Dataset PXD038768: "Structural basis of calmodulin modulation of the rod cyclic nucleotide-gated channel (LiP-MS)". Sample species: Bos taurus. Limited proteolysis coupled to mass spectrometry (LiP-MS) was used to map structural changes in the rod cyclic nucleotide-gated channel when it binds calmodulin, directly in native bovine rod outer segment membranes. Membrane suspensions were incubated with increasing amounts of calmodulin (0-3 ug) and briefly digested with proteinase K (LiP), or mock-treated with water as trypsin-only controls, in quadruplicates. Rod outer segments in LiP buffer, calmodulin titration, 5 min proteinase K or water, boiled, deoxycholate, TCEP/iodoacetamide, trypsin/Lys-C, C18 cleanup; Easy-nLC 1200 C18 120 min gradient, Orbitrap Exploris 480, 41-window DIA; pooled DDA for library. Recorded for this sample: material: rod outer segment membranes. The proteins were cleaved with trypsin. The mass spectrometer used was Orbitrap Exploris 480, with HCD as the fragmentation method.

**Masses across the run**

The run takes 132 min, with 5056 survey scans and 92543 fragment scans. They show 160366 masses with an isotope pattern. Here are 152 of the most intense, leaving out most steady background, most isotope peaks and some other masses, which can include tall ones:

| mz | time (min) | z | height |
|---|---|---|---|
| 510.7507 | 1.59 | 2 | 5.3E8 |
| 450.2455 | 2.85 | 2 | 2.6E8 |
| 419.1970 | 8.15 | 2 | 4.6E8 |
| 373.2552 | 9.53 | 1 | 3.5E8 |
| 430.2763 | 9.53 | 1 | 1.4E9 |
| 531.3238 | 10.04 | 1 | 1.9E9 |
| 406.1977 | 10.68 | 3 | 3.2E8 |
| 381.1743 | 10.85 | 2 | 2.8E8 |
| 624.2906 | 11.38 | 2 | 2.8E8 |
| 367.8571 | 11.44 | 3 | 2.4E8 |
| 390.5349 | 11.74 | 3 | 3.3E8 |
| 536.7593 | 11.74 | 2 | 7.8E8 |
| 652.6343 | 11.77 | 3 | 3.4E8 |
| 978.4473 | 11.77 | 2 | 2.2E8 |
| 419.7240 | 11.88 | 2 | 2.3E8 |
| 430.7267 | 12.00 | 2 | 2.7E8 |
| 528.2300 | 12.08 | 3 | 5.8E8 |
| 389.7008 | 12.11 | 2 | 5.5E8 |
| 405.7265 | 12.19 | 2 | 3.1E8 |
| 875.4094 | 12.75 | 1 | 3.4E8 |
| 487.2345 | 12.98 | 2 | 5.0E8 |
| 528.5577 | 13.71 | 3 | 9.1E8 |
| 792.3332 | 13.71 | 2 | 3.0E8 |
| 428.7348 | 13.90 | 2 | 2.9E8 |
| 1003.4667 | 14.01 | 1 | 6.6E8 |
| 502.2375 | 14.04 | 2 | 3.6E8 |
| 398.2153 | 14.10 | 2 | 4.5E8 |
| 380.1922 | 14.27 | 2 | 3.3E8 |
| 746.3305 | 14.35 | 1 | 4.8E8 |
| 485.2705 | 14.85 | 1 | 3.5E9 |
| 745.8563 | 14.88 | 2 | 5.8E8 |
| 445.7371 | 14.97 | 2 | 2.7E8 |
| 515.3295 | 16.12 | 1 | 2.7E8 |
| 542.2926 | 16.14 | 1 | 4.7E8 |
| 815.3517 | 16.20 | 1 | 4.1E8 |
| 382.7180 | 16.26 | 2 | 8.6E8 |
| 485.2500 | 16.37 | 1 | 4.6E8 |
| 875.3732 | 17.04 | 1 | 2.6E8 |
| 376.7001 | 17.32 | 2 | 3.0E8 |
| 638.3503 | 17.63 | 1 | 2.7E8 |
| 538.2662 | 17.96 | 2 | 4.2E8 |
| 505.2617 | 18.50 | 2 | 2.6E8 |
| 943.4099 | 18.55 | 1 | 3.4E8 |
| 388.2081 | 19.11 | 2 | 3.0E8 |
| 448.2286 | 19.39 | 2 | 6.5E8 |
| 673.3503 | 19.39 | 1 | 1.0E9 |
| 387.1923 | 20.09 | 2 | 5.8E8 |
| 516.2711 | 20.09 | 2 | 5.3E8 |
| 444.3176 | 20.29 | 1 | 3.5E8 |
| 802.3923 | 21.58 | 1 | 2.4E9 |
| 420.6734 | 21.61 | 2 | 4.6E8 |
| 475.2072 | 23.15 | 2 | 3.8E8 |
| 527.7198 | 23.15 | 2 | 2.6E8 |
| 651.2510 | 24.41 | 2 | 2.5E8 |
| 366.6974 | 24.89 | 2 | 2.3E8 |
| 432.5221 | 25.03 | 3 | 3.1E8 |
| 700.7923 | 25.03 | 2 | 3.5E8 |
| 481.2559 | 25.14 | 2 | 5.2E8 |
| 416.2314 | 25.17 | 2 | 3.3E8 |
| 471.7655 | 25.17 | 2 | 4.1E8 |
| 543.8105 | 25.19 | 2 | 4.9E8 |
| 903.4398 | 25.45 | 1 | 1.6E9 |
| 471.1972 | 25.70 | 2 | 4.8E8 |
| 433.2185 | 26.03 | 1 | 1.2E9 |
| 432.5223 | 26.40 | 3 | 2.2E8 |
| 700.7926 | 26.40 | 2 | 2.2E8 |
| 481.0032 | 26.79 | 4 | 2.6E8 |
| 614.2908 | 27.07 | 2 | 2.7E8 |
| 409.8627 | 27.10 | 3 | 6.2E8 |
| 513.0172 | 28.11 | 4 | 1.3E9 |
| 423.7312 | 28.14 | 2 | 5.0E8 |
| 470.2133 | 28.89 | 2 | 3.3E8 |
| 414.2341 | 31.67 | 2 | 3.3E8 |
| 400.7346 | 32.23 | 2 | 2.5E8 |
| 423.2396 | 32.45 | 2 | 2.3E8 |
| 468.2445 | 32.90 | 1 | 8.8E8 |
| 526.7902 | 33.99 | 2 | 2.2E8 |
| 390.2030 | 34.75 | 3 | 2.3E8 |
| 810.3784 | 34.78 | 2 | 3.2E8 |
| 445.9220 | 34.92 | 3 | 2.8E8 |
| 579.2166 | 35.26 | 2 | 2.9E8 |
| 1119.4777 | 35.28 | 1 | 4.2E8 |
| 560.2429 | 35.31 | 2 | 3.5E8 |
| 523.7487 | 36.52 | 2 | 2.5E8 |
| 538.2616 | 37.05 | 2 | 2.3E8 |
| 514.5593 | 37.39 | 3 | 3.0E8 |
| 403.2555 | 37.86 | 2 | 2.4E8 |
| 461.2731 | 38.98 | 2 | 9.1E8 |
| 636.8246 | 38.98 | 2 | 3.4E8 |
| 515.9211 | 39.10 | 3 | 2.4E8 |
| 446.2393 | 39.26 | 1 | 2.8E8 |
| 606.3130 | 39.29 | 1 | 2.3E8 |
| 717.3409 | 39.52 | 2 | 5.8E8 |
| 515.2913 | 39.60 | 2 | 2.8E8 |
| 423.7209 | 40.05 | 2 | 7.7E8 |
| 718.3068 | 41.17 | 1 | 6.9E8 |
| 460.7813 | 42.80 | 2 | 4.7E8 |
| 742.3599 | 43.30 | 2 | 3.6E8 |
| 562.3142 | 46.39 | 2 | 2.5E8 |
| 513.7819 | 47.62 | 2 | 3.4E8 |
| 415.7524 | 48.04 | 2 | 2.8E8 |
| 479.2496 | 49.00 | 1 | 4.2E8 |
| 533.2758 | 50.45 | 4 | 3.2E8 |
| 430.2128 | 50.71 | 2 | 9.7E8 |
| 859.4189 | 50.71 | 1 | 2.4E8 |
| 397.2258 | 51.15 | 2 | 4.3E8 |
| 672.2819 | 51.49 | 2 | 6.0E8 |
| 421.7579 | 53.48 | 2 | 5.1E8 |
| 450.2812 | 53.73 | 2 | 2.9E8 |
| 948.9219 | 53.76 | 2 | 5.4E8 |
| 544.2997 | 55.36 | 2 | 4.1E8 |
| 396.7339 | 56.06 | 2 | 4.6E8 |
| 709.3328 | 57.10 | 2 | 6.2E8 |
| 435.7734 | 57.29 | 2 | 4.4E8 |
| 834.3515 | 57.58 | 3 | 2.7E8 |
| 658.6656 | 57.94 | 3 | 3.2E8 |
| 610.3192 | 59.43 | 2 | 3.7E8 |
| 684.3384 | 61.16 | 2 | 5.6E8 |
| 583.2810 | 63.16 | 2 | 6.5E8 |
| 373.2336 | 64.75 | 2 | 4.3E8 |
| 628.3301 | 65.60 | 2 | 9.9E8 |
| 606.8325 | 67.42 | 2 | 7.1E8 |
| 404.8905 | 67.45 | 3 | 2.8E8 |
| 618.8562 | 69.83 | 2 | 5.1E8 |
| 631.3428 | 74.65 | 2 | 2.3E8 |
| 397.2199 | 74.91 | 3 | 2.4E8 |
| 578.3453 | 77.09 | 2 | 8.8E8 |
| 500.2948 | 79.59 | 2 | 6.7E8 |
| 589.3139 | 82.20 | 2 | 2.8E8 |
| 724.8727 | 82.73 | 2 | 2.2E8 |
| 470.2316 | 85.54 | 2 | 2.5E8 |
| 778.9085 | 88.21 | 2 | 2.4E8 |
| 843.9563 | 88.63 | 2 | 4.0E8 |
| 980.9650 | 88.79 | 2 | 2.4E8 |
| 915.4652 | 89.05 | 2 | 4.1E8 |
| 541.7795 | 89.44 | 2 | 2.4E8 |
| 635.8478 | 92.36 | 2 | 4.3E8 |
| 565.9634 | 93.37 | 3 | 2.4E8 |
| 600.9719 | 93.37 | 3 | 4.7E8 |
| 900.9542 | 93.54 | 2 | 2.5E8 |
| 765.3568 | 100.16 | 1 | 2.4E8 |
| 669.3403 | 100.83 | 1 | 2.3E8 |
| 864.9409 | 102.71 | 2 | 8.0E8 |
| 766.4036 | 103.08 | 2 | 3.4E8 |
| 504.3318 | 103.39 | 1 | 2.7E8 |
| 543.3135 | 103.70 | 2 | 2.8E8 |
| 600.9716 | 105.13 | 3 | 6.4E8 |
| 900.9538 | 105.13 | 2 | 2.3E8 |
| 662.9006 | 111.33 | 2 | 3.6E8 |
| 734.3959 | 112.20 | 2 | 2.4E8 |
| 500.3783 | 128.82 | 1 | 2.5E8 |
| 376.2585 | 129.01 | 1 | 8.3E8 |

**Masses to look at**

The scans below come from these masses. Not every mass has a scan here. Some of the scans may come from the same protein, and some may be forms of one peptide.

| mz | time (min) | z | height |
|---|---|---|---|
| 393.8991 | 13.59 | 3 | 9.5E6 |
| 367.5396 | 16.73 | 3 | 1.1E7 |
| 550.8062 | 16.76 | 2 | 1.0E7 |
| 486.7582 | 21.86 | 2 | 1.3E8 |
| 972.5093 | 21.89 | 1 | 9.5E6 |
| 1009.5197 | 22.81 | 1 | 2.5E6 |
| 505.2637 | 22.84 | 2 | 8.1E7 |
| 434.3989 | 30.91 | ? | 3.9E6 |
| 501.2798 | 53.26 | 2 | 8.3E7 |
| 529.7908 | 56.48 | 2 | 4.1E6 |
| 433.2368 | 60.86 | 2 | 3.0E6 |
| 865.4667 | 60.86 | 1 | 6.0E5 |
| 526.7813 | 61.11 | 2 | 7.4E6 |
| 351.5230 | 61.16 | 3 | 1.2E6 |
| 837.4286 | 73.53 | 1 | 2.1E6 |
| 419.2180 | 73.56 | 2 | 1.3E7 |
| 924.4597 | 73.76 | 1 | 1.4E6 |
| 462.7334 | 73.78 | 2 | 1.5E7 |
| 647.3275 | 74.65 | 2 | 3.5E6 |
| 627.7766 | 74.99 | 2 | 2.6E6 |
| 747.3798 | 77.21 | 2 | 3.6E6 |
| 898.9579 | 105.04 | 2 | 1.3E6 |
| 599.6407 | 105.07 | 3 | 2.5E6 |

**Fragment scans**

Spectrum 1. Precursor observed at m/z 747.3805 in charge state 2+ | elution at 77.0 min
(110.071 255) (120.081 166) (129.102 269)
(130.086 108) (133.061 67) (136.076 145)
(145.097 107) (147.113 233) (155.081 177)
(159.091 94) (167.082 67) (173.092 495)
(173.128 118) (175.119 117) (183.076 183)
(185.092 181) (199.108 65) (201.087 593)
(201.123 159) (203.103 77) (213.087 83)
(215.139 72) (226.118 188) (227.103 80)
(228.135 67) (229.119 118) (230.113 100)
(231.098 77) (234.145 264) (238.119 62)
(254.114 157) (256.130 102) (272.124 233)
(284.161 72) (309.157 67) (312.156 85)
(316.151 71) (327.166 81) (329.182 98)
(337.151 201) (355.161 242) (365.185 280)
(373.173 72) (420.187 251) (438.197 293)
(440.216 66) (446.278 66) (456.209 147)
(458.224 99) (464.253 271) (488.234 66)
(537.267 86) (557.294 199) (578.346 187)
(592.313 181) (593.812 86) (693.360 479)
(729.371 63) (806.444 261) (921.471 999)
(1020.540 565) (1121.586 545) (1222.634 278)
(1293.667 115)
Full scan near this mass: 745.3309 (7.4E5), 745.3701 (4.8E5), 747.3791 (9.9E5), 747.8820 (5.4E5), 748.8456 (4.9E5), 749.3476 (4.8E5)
Putative peptide: EAATTVDITQVMSK
Probability: 0.99
Other possibilities: none close
Protein: Regulator of G-protein signaling 9 (RGS9, O46469)
Interpreted peaks: 129.102 y1-18 | 130.086 y1-17 | 147.113 y1 | 173.092 a2 | 173.128 internal TV-28 | 183.076 b2-18 | 185.092 internal TT-18 | 201.087 b2 | 201.123 internal TV | 203.103 internal TT | 215.139 internal IT | 228.135 internal QV | 229.119 internal DI | 230.113 internal TQ | 234.145 y2 | 254.114 b3-18 | 272.124 b3 | 316.151 internal TVD | 329.182 internal TQV | 355.161 b4-18 | 365.185 y3 | 373.173 b4 | 456.209 b5-18 | 458.224 internal DITQ | 464.253 y4 | 592.313 y5 | 693.360 y6 | 806.444 y7 | 921.471 y8 | 1020.540 y9 | 1121.586 y10 | 1222.634 y11 | 1293.667 y12

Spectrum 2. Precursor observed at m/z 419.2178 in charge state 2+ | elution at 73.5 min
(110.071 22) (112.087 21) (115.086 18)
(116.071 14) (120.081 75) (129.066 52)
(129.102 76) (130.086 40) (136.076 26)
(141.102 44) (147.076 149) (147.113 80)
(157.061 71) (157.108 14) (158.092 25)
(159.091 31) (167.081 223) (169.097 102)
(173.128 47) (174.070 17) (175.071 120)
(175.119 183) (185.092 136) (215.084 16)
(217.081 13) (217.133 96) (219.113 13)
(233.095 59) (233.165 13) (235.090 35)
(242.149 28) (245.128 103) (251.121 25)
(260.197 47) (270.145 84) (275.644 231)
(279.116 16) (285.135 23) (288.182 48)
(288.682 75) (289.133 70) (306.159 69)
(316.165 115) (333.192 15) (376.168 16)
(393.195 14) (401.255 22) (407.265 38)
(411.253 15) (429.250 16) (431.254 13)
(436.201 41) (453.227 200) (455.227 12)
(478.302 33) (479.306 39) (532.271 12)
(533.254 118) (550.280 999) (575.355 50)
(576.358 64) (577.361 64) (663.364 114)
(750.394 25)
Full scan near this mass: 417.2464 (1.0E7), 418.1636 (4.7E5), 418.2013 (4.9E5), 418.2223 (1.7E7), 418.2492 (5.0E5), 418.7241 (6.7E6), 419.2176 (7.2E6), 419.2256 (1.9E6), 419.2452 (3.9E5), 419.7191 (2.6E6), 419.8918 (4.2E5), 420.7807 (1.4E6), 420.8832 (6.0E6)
Putative peptide: SSLPFMR
Probability: 0.99
Other possibilities: none close
Protein: Regulator of G-protein signaling 9 (RGS9, O46469)
Interpreted peaks: 112.087 imm R-17 | 120.081 imm F | 147.076 a2 | 157.061 b2-18 | 157.108 y1-18 | 158.092 y1-17 | 175.071 b2 | 175.119 y1 | 217.133 internal PF-28 | 245.128 internal PF | 251.121 internal FM-28 | 270.145 b3-18 | 275.644 y4^2+ | 279.116 internal FM | 289.133 y2-17 | 306.159 y2 | 376.168 internal PFM | 436.201 y3-17 | 453.227 y3 | 532.271 b5 | 533.254 y4-17 | 550.280 y4 | 663.364 y5 | 750.394 y6

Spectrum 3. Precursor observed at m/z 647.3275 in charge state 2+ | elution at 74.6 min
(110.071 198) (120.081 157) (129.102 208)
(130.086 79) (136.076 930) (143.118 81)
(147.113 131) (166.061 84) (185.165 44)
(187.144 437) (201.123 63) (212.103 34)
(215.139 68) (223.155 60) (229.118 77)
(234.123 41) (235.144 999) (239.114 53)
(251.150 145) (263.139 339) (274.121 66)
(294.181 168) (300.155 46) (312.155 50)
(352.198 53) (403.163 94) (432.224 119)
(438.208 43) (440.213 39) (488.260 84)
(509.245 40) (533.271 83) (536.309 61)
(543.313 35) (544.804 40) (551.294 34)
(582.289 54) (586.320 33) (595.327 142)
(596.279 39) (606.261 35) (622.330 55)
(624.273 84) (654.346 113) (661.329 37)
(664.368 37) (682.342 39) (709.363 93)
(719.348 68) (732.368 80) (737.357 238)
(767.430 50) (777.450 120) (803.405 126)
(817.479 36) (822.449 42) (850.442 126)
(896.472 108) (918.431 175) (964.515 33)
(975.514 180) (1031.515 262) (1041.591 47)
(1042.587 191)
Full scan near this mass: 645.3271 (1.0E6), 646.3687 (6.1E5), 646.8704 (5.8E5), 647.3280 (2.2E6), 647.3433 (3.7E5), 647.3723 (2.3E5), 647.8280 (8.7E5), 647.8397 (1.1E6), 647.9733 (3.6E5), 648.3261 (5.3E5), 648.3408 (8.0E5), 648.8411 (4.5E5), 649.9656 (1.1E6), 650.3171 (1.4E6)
Putative peptide: YVLDAAQTHIY
Probability: 0.99
Other possibilities: none close
Protein: Regulator of G-protein signaling 9 (RGS9, O46469)
Interpreted peaks: 110.071 imm H | 136.076 imm Y | 201.123 internal LD-28 | 223.155 internal HI-28 | 229.118 internal LD | 235.144 a2 | 239.114 internal TH | 251.150 internal HI | 263.139 b2 | 300.155 internal LDA | 352.198 internal THI | 432.224 y3 | 438.208 internal AQTH | 533.271 y4 | 661.329 y5 | 732.368 y6 | 803.405 y7 | 918.431 y8 | 1031.515 y9

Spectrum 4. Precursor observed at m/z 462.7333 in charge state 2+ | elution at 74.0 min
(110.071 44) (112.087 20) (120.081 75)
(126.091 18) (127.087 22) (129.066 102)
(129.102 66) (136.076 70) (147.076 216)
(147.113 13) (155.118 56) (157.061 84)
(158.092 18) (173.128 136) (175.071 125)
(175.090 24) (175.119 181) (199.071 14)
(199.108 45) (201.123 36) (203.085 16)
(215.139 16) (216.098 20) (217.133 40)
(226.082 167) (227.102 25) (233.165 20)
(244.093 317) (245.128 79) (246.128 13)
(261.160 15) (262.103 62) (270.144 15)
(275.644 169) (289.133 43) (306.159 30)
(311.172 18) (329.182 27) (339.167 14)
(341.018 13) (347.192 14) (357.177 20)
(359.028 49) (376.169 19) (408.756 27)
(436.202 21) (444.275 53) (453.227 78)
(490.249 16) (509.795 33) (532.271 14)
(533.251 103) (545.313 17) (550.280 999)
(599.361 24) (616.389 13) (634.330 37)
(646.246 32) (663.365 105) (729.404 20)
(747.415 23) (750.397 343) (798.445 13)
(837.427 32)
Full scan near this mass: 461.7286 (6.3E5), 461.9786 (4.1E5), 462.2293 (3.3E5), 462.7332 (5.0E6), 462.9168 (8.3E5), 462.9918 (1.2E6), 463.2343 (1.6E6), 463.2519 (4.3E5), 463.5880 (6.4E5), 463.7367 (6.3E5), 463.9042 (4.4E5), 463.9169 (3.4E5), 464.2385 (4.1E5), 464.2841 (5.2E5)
Relative to scan 2, this peptide measures about 87.03 Da heavier. Recurring here: that scan's b2, y1, y2, y3, y4, y4^2+, y5 and y6.
Putative peptide: SSSLPFMR
Probability: 0.99
Other possibilities: none close
Protein: Regulator of G-protein signaling 9 (RGS9, O46469)
Interpreted peaks: 112.087 imm R-17 | 120.081 imm F | 147.076 a2 | 157.061 b2-18 | 158.092 y1-17 | 173.128 internal SL-28 | 175.071 b2 | 175.119 y1 | 201.123 internal SL | 217.133 internal PF-28 | 244.093 b3-18 | 245.128 internal PF | 262.103 b3 | 275.644 y4^2+ | 289.133 y2-17 | 306.159 y2 | 357.177 b4-18 | 376.169 internal PFM | 436.202 y3-17 | 453.227 y3 | 532.271 y4-18 | 533.251 y4-17 | 550.280 y4 | 663.365 y5 | 750.397 y6 | 837.427 y7

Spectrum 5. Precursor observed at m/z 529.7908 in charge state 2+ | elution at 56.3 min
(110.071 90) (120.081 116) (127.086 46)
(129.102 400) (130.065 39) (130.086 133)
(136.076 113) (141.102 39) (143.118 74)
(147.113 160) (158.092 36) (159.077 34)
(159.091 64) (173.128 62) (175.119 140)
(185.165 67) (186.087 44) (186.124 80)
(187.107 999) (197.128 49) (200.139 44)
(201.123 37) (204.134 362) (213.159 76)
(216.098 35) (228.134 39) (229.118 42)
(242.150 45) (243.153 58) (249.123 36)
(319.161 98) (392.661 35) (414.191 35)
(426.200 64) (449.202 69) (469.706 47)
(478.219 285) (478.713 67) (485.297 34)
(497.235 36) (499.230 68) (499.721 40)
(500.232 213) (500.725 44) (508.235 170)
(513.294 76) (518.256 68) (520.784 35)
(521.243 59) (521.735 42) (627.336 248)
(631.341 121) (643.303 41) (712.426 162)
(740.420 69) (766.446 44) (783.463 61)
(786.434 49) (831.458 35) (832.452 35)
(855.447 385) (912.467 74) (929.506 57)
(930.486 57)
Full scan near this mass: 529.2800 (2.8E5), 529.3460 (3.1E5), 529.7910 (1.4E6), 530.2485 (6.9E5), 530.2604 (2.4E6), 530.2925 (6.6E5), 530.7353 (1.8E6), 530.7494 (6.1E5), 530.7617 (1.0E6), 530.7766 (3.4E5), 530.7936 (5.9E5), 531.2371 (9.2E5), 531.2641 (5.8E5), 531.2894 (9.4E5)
Putative peptide: [Carbamidomethyl]-RWINIDGK
Probability: 0.65
Other possibilities: something else (0.35)
Protein: Regulator of G-protein signaling 9 (RGS9, O46469), if the peptide is right
Interpreted peaks: 129.102 y1-18 | 130.086 y1-17 | 147.113 y1 | 159.091 imm W | 186.124 y2-18 | 187.107 y2-17 | 200.139 internal IN-28 | 201.123 internal ID-28 | 204.134 y2 | 228.134 internal IN | 229.118 internal ID | 319.161 y3 | 485.297 a3 | 513.294 b3 | 520.784 prec-18^2+ | 627.336 b4 | 712.426 a5 | 740.420 b5 | 855.447 b6 | 912.467 b7

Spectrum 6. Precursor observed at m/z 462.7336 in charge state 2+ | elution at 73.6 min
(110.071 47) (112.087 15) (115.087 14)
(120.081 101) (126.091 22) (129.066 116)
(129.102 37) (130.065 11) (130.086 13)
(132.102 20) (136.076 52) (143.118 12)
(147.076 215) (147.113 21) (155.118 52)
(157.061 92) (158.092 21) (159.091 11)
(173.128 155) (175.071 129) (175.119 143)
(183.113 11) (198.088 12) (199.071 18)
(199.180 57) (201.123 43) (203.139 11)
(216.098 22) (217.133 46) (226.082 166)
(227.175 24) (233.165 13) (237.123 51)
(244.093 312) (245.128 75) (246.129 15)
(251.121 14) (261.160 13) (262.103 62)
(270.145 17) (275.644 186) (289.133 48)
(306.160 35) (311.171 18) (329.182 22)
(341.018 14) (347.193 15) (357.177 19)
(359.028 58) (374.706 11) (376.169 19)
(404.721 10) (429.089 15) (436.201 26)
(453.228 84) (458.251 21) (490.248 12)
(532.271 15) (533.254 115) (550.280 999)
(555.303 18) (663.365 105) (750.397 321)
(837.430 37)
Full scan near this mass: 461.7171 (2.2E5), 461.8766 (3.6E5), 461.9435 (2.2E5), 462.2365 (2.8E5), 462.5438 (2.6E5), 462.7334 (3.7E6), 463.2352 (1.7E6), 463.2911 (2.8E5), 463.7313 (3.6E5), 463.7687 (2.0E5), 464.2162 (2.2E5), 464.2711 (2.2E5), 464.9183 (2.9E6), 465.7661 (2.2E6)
Same precursor as scan 4 and at about the same time. Shared peaks include that scan's y1, y2, y3, y4, y4^2+, y5, y6 and y7.
Putative peptide: SSSLPFMR
Probability: 0.99
Other possibilities: none close
Protein: Regulator of G-protein signaling 9 (RGS9, O46469)
Interpreted peaks: 112.087 imm R-17 | 120.081 imm F | 147.076 a2 | 157.061 b2-18 | 158.092 y1-17 | 173.128 internal SL-28 | 175.071 b2 | 175.119 y1 | 183.113 internal SL-18 | 201.123 internal SL | 217.133 internal PF-28 | 244.093 b3-18 | 245.128 internal PF | 262.103 b3 | 275.644 y4^2+ | 289.133 y2-17 | 306.160 y2 | 357.177 b4-18 | 376.169 internal PFM | 436.201 y3-17 | 453.228 y3 | 532.271 y4-18 | 533.254 y4-17 | 550.280 y4 | 663.365 y5 | 750.397 y6 | 837.430 y7

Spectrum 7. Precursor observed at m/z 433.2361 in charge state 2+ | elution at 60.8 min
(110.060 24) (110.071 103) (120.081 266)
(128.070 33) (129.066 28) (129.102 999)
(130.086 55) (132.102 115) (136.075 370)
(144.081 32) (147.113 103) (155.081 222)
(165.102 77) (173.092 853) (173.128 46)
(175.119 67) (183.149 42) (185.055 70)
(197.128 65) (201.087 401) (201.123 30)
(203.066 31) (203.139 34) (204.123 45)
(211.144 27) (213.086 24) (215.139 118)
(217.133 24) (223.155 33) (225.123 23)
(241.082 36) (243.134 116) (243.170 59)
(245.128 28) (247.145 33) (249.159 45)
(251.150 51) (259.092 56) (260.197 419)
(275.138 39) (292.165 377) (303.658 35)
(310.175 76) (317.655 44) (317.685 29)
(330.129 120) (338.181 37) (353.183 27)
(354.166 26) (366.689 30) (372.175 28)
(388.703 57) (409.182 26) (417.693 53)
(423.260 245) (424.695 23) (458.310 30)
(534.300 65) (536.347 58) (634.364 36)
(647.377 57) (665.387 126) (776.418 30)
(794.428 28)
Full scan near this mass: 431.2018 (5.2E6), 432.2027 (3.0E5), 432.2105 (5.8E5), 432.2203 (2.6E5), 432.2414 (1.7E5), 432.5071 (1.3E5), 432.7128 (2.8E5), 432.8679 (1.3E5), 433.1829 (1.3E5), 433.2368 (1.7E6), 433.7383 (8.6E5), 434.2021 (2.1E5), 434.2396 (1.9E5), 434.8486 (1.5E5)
Putative peptide: AEEIYKL
Probability: 0.99
Other possibilities: none close
Protein: Regulator of G-protein signaling 9 (RGS9, O46469)
Interpreted peaks: 132.102 y1 | 136.075 imm Y | 173.092 a2 | 201.087 b2 | 215.139 internal EI-28 | 225.123 internal EI-18 | 241.082 internal EE-18 | 243.134 internal EI | 243.170 y2-17 | 259.092 internal EE | 260.197 y2 | 292.165 internal YK | 330.129 b3 | 354.166 internal EEI-18 | 372.175 internal EEI | 423.260 y3 | 536.347 y4 | 647.377 y5-18 | 665.387 y5 | 776.418 y6-18 | 794.428 y6

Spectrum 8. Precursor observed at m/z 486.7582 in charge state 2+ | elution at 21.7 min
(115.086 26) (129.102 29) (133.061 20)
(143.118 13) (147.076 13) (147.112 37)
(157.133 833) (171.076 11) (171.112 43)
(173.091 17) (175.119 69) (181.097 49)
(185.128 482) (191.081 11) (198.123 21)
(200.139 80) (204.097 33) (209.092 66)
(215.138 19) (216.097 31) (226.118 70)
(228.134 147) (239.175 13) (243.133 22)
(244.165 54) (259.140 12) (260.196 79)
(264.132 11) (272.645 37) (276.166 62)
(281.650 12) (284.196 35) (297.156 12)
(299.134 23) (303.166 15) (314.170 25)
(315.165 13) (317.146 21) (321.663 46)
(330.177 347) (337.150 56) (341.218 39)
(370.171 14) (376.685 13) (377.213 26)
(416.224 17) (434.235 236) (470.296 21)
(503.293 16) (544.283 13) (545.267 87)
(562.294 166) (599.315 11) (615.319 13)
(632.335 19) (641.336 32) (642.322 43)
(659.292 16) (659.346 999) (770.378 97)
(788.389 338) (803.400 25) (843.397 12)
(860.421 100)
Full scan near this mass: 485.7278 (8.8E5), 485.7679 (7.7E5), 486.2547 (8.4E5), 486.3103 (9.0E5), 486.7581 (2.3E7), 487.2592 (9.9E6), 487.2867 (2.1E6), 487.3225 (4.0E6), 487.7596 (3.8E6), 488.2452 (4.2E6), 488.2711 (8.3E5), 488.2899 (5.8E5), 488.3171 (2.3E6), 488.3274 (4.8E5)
Putative peptide: AIEPQGTTR
Probability: 0.99
Other possibilities: none close
Protein: Regulator of G-protein signaling 9 (RGS9, O46469)
Interpreted peaks: 157.133 a2 | 175.119 y1 | 185.128 b2 | 198.123 internal PQ-28 | 215.138 internal IE-28 | 226.118 internal PQ | 243.133 internal IE | 259.140 y2-17 | 272.645 y5-18^2+ | 276.166 y2 | 281.650 y5^2+ | 314.170 b3 | 321.663 y6-17^2+ | 330.177 y6^2+ | 377.213 y3 | 416.224 y4-18 | 434.235 y4 | 544.283 y5-18 | 545.267 y5-17 | 562.294 y5 | 641.336 y6-18 | 642.322 y6-17 | 659.346 y6 | 770.378 y7-18 | 788.389 y7

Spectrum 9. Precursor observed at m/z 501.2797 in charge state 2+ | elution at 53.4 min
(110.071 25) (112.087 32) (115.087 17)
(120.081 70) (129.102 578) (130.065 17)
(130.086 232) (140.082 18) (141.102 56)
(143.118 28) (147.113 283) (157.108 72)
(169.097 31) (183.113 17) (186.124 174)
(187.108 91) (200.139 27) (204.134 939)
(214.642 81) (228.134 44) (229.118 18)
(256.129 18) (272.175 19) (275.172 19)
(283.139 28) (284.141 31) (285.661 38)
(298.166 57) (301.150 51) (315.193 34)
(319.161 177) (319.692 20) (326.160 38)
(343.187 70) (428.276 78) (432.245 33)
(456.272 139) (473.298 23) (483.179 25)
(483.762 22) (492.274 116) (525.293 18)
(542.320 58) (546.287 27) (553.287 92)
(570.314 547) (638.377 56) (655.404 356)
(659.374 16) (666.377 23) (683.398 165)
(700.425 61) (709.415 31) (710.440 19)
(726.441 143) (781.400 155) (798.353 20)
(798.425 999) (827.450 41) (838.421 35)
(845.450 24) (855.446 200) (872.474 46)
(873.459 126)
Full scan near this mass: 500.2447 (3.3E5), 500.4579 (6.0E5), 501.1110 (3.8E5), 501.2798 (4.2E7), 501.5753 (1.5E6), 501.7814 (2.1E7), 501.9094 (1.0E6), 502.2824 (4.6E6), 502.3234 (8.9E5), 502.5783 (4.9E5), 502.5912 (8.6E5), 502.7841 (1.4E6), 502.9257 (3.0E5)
Putative peptide: RWINIDGK
Probability: 0.99
Other possibilities: none close
Protein: Regulator of G-protein signaling 9 (RGS9, O46469)
Interpreted peaks: 112.087 imm R-17 | 129.102 y1-18 | 130.086 y1-17 | 147.113 y1 | 186.124 y2-18 | 187.108 y2-17 | 200.139 internal IN-28 | 204.134 y2 | 228.134 internal IN | 229.118 internal ID | 285.661 b4^2+ | 301.150 y3-18 | 315.193 a2 | 319.161 y3 | 326.160 b2-17 | 343.187 b2 | 428.276 a3 | 432.245 y4 | 456.272 b3 | 492.274 prec-18^2+ | 542.320 a4 | 546.287 y5 | 553.287 b4-17 | 570.314 b4 | 655.404 a5 | 659.374 y6 | 666.377 b5-17 | 683.398 b5 | 781.400 b6-17 | 798.425 b6 | 827.450 a7 | 838.421 b7-17 | 845.450 y7 | 855.446 b7

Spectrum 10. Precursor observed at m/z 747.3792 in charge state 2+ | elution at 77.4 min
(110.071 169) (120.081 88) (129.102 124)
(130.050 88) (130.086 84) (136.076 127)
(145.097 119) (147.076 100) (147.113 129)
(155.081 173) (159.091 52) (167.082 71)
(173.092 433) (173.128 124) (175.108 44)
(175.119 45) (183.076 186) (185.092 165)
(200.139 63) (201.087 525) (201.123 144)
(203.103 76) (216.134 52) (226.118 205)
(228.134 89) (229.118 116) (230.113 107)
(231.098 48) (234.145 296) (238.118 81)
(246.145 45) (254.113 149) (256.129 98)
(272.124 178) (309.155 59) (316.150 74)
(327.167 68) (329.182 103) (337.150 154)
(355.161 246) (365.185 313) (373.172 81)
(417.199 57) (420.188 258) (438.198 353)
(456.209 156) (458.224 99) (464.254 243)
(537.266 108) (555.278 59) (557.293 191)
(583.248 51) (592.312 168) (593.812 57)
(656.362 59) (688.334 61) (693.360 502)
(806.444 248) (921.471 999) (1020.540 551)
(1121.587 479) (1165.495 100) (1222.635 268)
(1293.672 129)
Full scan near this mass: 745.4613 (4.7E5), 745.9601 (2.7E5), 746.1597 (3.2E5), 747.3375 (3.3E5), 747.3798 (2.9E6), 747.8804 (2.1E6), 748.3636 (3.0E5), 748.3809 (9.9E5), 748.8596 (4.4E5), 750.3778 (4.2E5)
Same precursor as scan 1 and at about the same time. Recurring here: scan 1's y5, y6, y7, y8, y9, y10, y11 and y12.
Putative peptide: EAATTVDITQVMSK
Probability: 0.99
Other possibilities: none close
Protein: Regulator of G-protein signaling 9 (RGS9, O46469)
Interpreted peaks: 129.102 y1-18 | 130.086 y1-17 | 147.113 y1 | 173.092 a2 | 173.128 internal TV-28 | 175.108 internal TT-28 | 183.076 b2-18 | 185.092 internal TT-18 | 200.139 internal QV-28 | 201.087 b2 | 201.123 internal TV | 203.103 internal TT | 216.134 y2-18 | 228.134 internal QV | 229.118 internal DI | 230.113 internal TQ | 234.145 y2 | 254.113 b3-18 | 272.124 b3 | 316.150 internal TVD | 329.182 internal TQV | 355.161 b4-18 | 365.185 y3 | 373.172 b4 | 417.199 internal TTVD | 456.209 b5-18 | 458.224 internal DITQ | 464.254 y4 | 555.278 b6-18 | 592.312 y5 | 693.360 y6 | 806.444 y7 | 921.471 y8 | 1020.540 y9 | 1121.587 y10 | 1222.635 y11 | 1293.672 y12

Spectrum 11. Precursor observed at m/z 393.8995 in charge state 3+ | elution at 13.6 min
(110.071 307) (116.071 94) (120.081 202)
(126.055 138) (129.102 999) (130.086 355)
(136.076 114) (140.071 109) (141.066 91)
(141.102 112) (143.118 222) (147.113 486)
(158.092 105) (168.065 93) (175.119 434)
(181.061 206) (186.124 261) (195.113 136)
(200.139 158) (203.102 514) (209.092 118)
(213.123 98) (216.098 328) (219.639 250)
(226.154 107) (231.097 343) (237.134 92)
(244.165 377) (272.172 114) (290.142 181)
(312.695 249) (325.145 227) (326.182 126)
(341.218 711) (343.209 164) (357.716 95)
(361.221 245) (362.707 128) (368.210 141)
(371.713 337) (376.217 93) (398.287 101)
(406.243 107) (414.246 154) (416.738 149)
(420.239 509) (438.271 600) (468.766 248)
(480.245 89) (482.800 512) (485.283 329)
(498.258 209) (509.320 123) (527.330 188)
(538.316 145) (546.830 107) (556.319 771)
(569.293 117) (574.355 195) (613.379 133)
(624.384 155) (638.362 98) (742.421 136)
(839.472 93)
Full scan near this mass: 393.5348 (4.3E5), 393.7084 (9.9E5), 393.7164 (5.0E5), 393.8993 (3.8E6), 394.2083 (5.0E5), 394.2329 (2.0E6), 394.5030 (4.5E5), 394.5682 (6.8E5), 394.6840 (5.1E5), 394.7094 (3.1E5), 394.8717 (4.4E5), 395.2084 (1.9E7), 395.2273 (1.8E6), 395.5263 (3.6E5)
Putative peptide: SQLRKEPPPK
Probability: 0.99
Other possibilities: none close
Protein: Regulator of G-protein signaling 9 (RGS9, O46469)
Interpreted peaks: 129.102 y1-18 | 130.086 y1-17 | 147.113 y1 | 216.098 b2 | 219.639 y4^2+ | 226.154 y2-18 | 244.165 y2 | 341.218 y3 | 362.707 b6-18^2+ | 371.713 b6^2+ | 398.287 internal LRK | 414.246 internal RKE | 420.239 b7^2+ | 438.271 y4 | 468.766 b8^2+ | 482.800 y8^2+ | 485.283 b4 | 527.330 internal LRKE | 538.316 y9-17^2+ | 546.830 y9^2+ | 613.379 b5 | 742.421 b6 | 839.472 b7

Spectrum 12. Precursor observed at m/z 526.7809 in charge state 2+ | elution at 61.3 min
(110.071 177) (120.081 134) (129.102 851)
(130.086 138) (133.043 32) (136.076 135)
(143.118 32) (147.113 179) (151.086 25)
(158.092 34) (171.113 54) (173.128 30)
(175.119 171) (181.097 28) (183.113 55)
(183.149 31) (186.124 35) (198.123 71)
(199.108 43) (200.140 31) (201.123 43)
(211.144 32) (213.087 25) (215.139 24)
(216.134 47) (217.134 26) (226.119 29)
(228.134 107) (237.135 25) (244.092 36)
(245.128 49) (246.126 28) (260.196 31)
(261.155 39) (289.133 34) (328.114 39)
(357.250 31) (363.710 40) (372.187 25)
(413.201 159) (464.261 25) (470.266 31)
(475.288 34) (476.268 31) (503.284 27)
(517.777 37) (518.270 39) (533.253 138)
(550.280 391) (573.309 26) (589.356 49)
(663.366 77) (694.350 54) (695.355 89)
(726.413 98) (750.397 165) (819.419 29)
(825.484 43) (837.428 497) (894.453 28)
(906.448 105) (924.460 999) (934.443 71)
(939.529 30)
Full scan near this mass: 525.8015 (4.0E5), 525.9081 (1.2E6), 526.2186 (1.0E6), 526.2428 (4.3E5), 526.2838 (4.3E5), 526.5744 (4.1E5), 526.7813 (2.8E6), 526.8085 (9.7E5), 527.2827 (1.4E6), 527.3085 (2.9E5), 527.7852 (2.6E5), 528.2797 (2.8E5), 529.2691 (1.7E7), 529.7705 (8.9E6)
Relative to scan 6, this peptide measures about 128.09 Da heavier. Recurring here: that scan's y1, y4, y5, y6 and y7.
Putative peptide: KSSSLPFMR
Probability: 0.99
Other possibilities: none close
Protein: Regulator of G-protein signaling 9 (RGS9, O46469)
Interpreted peaks: 120.081 imm F | 158.092 y1-17 | 173.128 internal SL-28 | 175.119 y1 | 183.113 internal SL-18 | 183.149 internal LP-28 | 198.123 b2-18 | 199.108 b2-17 | 201.123 internal SL | 211.144 internal LP | 216.134 b2 | 217.134 internal PF-28 | 245.128 internal PF | 289.133 y2-17 | 372.187 b4-18 | 475.288 a5 | 503.284 b5 | 517.777 prec-18^2+ | 518.270 prec-17^2+ | 533.253 y4-17 | 550.280 y4 | 663.366 y5 | 750.397 y6 | 819.419 y7-18 | 837.428 y7 | 906.448 y8-18 | 924.460 y8

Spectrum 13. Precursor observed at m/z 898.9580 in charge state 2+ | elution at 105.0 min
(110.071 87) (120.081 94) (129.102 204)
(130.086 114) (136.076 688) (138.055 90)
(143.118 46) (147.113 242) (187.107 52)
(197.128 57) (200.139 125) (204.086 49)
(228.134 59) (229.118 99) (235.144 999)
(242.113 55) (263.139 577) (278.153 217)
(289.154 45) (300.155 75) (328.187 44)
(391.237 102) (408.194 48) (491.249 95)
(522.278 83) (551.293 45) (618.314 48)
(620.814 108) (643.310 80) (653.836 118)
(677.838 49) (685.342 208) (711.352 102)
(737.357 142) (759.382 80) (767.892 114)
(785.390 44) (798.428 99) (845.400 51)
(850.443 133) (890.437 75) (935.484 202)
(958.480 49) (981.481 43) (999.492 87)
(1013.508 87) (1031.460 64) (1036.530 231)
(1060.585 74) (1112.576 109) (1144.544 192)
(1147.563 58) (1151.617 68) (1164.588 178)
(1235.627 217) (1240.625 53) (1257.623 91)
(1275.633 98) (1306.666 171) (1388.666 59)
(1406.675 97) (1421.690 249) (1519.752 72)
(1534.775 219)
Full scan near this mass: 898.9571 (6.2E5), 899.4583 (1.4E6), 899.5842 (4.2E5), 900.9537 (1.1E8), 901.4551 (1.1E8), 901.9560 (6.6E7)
Relative to scan 3, this peptide measures about 503.26 Da heavier. The peaks in common include that scan's b2. Moved by the same mass: that scan's y3 to 935.484 (y7 here), y4 to 1036.530 (y8 here), y5 to 1164.588 (y9 here), y6 to 1235.627 (y10 here), y7 to 1306.666 (y11 here).
Putative peptide: YVLDAAQTHIYMLMK
Probability: 0.99
Other possibilities: none close
Protein: Regulator of G-protein signaling 9 (RGS9, O46469)
Interpreted peaks: 110.071 imm H | 129.102 y1-18 | 130.086 y1-17 | 136.076 imm Y | 147.113 y1 | 229.118 internal LD | 235.144 a2 | 263.139 b2 | 278.153 y2 | 300.155 internal LDA | 328.187 internal VLD | 391.237 y3 | 408.194 internal IYM | 491.249 b4 | 522.278 y4 | 618.314 y10^2+ | 653.836 y11^2+ | 685.342 y5 | 711.352 y12^2+ | 759.382 y13-17^2+ | 767.892 y13^2+ | 798.428 y6 | 845.400 b8-17 | 890.437 prec-17^2+ | 935.484 y7 | 981.481 b9-18 | 999.492 b9 | 1036.530 y8 | 1112.576 b10 | 1147.563 y9-17 | 1164.588 y9 | 1235.627 y10 | 1257.623 b11-18 | 1275.633 b11 | 1306.666 y11 | 1388.666 b12-18 | 1406.675 b12 | 1421.690 y12 | 1519.752 b13 | 1534.775 y13

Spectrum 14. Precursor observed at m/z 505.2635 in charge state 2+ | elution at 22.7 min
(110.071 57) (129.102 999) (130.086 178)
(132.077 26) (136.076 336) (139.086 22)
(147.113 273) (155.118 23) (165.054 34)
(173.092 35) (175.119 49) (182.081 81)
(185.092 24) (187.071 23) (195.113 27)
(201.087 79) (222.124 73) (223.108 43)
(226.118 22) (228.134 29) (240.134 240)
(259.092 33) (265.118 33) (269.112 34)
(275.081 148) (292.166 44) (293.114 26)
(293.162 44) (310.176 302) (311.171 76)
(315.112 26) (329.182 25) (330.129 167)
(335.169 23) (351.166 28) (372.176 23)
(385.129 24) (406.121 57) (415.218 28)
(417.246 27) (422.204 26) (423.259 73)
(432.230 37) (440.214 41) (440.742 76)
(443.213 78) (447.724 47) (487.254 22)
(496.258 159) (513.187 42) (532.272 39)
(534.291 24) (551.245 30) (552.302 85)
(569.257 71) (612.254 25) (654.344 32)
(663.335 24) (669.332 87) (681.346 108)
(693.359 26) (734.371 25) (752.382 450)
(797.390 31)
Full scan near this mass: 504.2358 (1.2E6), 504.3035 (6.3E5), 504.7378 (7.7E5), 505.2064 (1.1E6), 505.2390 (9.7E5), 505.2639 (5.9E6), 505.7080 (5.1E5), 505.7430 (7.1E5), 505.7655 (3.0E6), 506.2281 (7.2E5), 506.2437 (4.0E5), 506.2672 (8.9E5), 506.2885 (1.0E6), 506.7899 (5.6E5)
Putative peptide: EKAEEIYK
Probability: 0.99
Other possibilities: none close
Protein: Regulator of G-protein signaling 9 (RGS9, O46469)
Interpreted peaks: 129.102 y1-18 | 130.086 y1-17 | 136.076 imm Y | 147.113 y1 | 173.092 internal AE-28 | 201.087 internal AE | 240.134 b2-18 | 259.092 internal EE | 292.166 y2-18 | 310.176 y2 | 311.171 b3-18 | 329.182 b3 | 330.129 internal AEE | 372.176 internal EEI | 423.259 y3 | 432.230 y7-17^2+ | 440.214 b4-18 | 440.742 y7^2+ | 443.213 internal AEEI | 496.258 prec-18^2+ | 534.291 y4-18 | 552.302 y4 | 569.257 b5-18 | 663.335 y5-18 | 681.346 y5 | 734.371 y6-18 | 752.382 y6

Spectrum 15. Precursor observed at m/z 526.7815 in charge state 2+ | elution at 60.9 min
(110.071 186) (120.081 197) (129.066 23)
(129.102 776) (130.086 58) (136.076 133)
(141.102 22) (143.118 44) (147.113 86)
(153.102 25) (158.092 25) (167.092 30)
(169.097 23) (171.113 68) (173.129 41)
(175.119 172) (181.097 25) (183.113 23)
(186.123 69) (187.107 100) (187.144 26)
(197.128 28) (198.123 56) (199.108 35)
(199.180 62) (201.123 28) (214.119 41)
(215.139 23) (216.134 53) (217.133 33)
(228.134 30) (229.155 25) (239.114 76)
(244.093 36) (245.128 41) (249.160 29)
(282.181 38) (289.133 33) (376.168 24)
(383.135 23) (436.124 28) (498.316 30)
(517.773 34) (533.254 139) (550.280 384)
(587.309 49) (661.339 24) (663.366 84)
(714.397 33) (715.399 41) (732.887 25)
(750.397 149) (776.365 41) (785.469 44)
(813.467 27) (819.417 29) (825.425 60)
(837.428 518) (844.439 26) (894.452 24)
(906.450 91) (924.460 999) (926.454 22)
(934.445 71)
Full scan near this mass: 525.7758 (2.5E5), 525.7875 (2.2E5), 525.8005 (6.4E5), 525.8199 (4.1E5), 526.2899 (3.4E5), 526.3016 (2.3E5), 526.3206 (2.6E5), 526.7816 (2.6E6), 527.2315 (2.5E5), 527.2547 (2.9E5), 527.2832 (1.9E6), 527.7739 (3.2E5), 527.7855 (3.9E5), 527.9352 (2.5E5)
Same precursor as scan 12 and at about the same time. Recurring here: that scan's b2, y1, y4, y5, y6, y7 and y8.
Putative peptide: KSSSLPFMR
Probability: 0.99
Other possibilities: none close
Protein: Regulator of G-protein signaling 9 (RGS9, O46469)
Interpreted peaks: 120.081 imm F | 158.092 y1-17 | 173.129 internal SL-28 | 175.119 y1 | 183.113 internal SL-18 | 198.123 b2-18 | 199.108 b2-17 | 201.123 internal SL | 216.134 b2 | 217.133 internal PF-28 | 245.128 internal PF | 289.133 y2-17 | 376.168 internal PFM | 517.773 prec-18^2+ | 533.254 y4-17 | 550.280 y4 | 663.366 y5 | 750.397 y6 | 819.417 y7-18 | 837.428 y7 | 906.450 y8-18 | 924.460 y8

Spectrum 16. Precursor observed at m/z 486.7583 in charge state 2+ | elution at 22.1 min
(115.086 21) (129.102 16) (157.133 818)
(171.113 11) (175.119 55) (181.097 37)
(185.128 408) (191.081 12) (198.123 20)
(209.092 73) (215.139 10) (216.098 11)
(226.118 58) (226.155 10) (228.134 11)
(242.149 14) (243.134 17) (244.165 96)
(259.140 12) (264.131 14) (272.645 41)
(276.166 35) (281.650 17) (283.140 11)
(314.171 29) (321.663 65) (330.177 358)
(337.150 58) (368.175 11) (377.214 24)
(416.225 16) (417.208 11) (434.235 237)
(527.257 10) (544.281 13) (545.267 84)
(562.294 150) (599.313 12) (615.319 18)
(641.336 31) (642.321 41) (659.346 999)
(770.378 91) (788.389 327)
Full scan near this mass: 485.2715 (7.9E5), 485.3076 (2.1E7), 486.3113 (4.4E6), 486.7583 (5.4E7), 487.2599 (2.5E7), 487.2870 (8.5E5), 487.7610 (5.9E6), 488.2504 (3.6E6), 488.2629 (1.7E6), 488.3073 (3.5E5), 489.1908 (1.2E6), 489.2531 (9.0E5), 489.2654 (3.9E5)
The same precursor as scan 8 and at about the same time. The peaks in common include scan 8's y2, y3, y4, y5, y5^2+, y6, y6^2+ and y7.
Putative peptide: AIEPQGTTR
Probability: 0.99
Other possibilities: none close
Protein: Regulator of G-protein signaling 9 (RGS9, O46469)
Interpreted peaks: 157.133 a2 | 175.119 y1 | 185.128 b2 | 198.123 internal PQ-28 | 215.139 internal IE-28 | 226.118 internal PQ | 243.134 internal IE | 259.140 y2-17 | 272.645 y5-18^2+ | 276.166 y2 | 281.650 y5^2+ | 283.140 internal PQG | 314.171 b3 | 321.663 y6-17^2+ | 330.177 y6^2+ | 377.214 y3 | 416.225 y4-18 | 417.208 y4-17 | 434.235 y4 | 544.281 y5-18 | 545.267 y5-17 | 562.294 y5 | 641.336 y6-18 | 642.321 y6-17 | 659.346 y6 | 770.378 y7-18 | 788.389 y7

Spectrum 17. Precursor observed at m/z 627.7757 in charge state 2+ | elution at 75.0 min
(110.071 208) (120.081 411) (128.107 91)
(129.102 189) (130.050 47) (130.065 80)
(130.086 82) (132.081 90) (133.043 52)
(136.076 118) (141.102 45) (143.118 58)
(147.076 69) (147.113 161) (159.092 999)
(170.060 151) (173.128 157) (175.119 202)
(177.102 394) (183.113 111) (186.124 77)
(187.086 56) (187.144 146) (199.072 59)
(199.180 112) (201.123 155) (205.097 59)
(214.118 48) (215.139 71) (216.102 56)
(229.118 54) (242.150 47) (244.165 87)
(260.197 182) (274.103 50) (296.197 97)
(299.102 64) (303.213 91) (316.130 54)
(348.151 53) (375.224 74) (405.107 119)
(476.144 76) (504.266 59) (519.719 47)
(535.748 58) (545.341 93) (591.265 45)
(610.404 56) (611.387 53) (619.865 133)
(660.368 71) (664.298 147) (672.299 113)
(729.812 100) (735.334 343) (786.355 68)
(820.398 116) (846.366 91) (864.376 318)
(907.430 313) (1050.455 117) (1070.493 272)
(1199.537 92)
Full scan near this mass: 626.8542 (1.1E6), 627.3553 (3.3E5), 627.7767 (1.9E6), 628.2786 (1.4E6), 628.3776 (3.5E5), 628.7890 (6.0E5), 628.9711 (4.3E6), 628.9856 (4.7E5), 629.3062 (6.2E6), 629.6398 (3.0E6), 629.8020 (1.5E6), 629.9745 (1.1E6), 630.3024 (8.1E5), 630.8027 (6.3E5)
Putative peptide: GFWEAC[Carbamidomethyl]EDLK
Probability: 0.99
Other possibilities: none close
Protein: Regulator of G-protein signaling 9 (RGS9, O46469)
Interpreted peaks: 120.081 imm F | 129.102 y1-18 | 130.086 y1-17 | 133.043 imm C(cam) | 147.113 y1 | 159.092 imm W | 177.102 a2 | 187.086 b2-18 | 201.123 internal DL-28 | 205.097 b2 | 229.118 internal DL | 260.197 y2 | 316.130 internal WE | 375.224 y3 | 405.107 internal C[Carbamidomethyl]ED | 476.144 internal AC[Carbamidomethyl]ED | 504.266 y4 | 664.298 y5 | 735.334 y6 | 846.366 y7-18 | 864.376 y7 | 1050.455 y8

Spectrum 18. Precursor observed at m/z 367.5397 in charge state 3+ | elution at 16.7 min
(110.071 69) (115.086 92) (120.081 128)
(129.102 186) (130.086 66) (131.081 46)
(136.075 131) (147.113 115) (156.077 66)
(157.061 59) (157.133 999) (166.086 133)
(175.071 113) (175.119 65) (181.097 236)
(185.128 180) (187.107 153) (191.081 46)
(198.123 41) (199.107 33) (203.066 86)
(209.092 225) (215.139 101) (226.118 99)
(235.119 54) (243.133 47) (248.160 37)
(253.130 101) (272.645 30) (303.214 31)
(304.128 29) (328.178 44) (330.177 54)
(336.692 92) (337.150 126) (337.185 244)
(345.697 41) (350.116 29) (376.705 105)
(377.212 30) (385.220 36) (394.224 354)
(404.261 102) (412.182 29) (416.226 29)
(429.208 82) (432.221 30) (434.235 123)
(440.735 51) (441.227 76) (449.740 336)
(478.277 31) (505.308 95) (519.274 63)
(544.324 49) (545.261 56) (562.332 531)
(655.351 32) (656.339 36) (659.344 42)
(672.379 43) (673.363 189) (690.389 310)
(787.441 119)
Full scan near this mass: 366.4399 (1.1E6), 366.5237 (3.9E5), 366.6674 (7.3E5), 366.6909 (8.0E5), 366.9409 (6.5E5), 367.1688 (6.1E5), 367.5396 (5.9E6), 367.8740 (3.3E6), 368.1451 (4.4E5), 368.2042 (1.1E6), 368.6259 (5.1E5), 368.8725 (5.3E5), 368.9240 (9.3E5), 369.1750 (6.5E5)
Compared with scan 16, the neutral mass is about 128.10 Da heavier. Recurring here: that scan's b2. Shifted by that mass: scan 16's y1 to 303.214 (y2 here), y2 to 404.261 (y3 here), y3 to 505.308 (y4 here), y4 to 562.332 (y5 here), y5 to 690.389 (y6 here).
Putative peptide: AIEPQGTTRK
Probability: 0.99
Other possibilities: none close
Protein: Regulator of G-protein signaling 9 (RGS9, O46469)
Interpreted peaks: 129.102 y1-18 | 130.086 y1-17 | 147.113 y1 | 157.133 a2 | 185.128 b2 | 198.123 internal PQ-28 | 215.139 internal IE-28 | 226.118 internal PQ | 243.133 internal IE | 303.214 y2 | 336.692 y6-18^2+ | 337.185 y6-17^2+ | 345.697 y6^2+ | 385.220 y7-18^2+ | 394.224 y7^2+ | 404.261 y3 | 412.182 internal EPQG | 416.226 internal GTTR | 449.740 y8-18^2+ | 505.308 y4 | 544.324 y5-18 | 562.332 y5 | 672.379 y6-18 | 673.363 y6-17 | 690.389 y6 | 787.441 y7

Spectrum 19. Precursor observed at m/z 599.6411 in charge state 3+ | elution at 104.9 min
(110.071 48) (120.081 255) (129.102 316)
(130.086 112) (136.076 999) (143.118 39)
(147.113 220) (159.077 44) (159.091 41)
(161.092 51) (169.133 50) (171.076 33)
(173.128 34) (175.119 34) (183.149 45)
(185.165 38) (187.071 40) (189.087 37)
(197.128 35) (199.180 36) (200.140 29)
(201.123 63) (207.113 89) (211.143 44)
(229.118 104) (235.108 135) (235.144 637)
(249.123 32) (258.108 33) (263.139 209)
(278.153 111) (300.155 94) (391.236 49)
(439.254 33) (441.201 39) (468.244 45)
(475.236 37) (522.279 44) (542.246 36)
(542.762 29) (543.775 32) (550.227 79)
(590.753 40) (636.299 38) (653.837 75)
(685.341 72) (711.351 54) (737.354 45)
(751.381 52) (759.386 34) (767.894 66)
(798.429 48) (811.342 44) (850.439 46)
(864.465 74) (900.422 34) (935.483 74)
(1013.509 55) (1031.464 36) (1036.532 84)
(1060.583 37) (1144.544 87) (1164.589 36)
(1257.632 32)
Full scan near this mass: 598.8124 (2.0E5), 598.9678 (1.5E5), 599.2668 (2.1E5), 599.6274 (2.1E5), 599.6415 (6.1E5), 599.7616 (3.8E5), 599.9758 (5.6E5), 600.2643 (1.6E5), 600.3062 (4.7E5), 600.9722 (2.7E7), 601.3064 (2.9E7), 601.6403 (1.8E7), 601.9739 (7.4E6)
Same neutral mass as scan 13, at another charge and at about the same time. Recurring here: that scan's y5, y6, y7, y8, y9, y11^2+, y12^2+ and y13^2+.
Putative peptide: YVLDAAQTHIYMLMK
Probability: 0.99
Other possibilities: none close
Protein: Regulator of G-protein signaling 9 (RGS9, O46469)
Interpreted peaks: 110.071 imm H | 129.102 y1-18 | 130.086 y1-17 | 136.076 imm Y | 147.113 y1 | 159.077 internal DA-28 | 187.071 internal DA | 201.123 internal LD-28 | 229.118 internal LD | 235.144 a2 | 258.108 internal DAA | 263.139 b2 | 278.153 y2 | 300.155 internal LDA | 391.236 y3 | 468.244 y7^2+ | 522.279 y4 | 653.837 y11^2+ | 685.341 y5 | 711.351 y12^2+ | 751.381 b13-18^2+ | 767.894 y13^2+ | 798.429 y6 | 935.483 y7 | 1036.532 y8 | 1164.589 y9 | 1257.632 b11-18

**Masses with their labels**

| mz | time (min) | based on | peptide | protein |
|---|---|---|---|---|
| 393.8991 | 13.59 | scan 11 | SQLRKEPPPK | RGS9 |
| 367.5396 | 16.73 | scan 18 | AIEPQGTTRK | RGS9 |
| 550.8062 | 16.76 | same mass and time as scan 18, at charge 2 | AIEPQGTTRK | RGS9 |
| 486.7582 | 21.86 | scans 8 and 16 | AIEPQGTTR | RGS9 |
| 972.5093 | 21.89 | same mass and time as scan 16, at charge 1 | AIEPQGTTR | RGS9 |
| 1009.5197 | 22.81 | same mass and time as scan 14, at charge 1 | EKAEEIYK | RGS9 |
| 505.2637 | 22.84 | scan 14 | EKAEEIYK | RGS9 |
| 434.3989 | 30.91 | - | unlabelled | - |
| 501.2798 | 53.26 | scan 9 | RWINIDGK | RGS9 |
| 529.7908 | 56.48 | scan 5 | [Carbamidomethyl]-RWINIDGK (uncertain) | RGS9, if the peptide is right |
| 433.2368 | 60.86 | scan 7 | AEEIYKL | RGS9 |
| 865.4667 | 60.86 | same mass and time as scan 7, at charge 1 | AEEIYKL | RGS9 |
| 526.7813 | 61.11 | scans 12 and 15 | KSSSLPFMR | RGS9 |
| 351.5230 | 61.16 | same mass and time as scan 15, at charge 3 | KSSSLPFMR | RGS9 |
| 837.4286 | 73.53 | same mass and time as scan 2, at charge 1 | SSLPFMR | RGS9 |
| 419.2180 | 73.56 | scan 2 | SSLPFMR | RGS9 |
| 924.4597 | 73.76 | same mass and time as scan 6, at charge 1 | SSSLPFMR | RGS9 |
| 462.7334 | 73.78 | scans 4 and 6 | SSSLPFMR | RGS9 |
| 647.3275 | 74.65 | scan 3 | YVLDAAQTHIY | RGS9 |
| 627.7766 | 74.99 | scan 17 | GFWEAC[Carbamidomethyl]EDLK | RGS9 |
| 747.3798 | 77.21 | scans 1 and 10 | EAATTVDITQVMSK | RGS9 |
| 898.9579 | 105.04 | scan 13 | YVLDAAQTHIYMLMK | RGS9 |
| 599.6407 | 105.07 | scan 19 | YVLDAAQTHIYMLMK | RGS9 |

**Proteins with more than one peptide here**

- Scans 1, 2, 3, 4, 6, 7, 8, 9, 10, 11, 12, 13, 14, 15, 16, 17, 18 and 19: 13 peptides of Regulator of G-protein signaling 9 (RGS9, O46469). These scans cover residues 327-336, 345-353, 361-368, 383-397, 417-434, 457-470 and 475-484 of its 484 residues. Scan 5 may belong here too.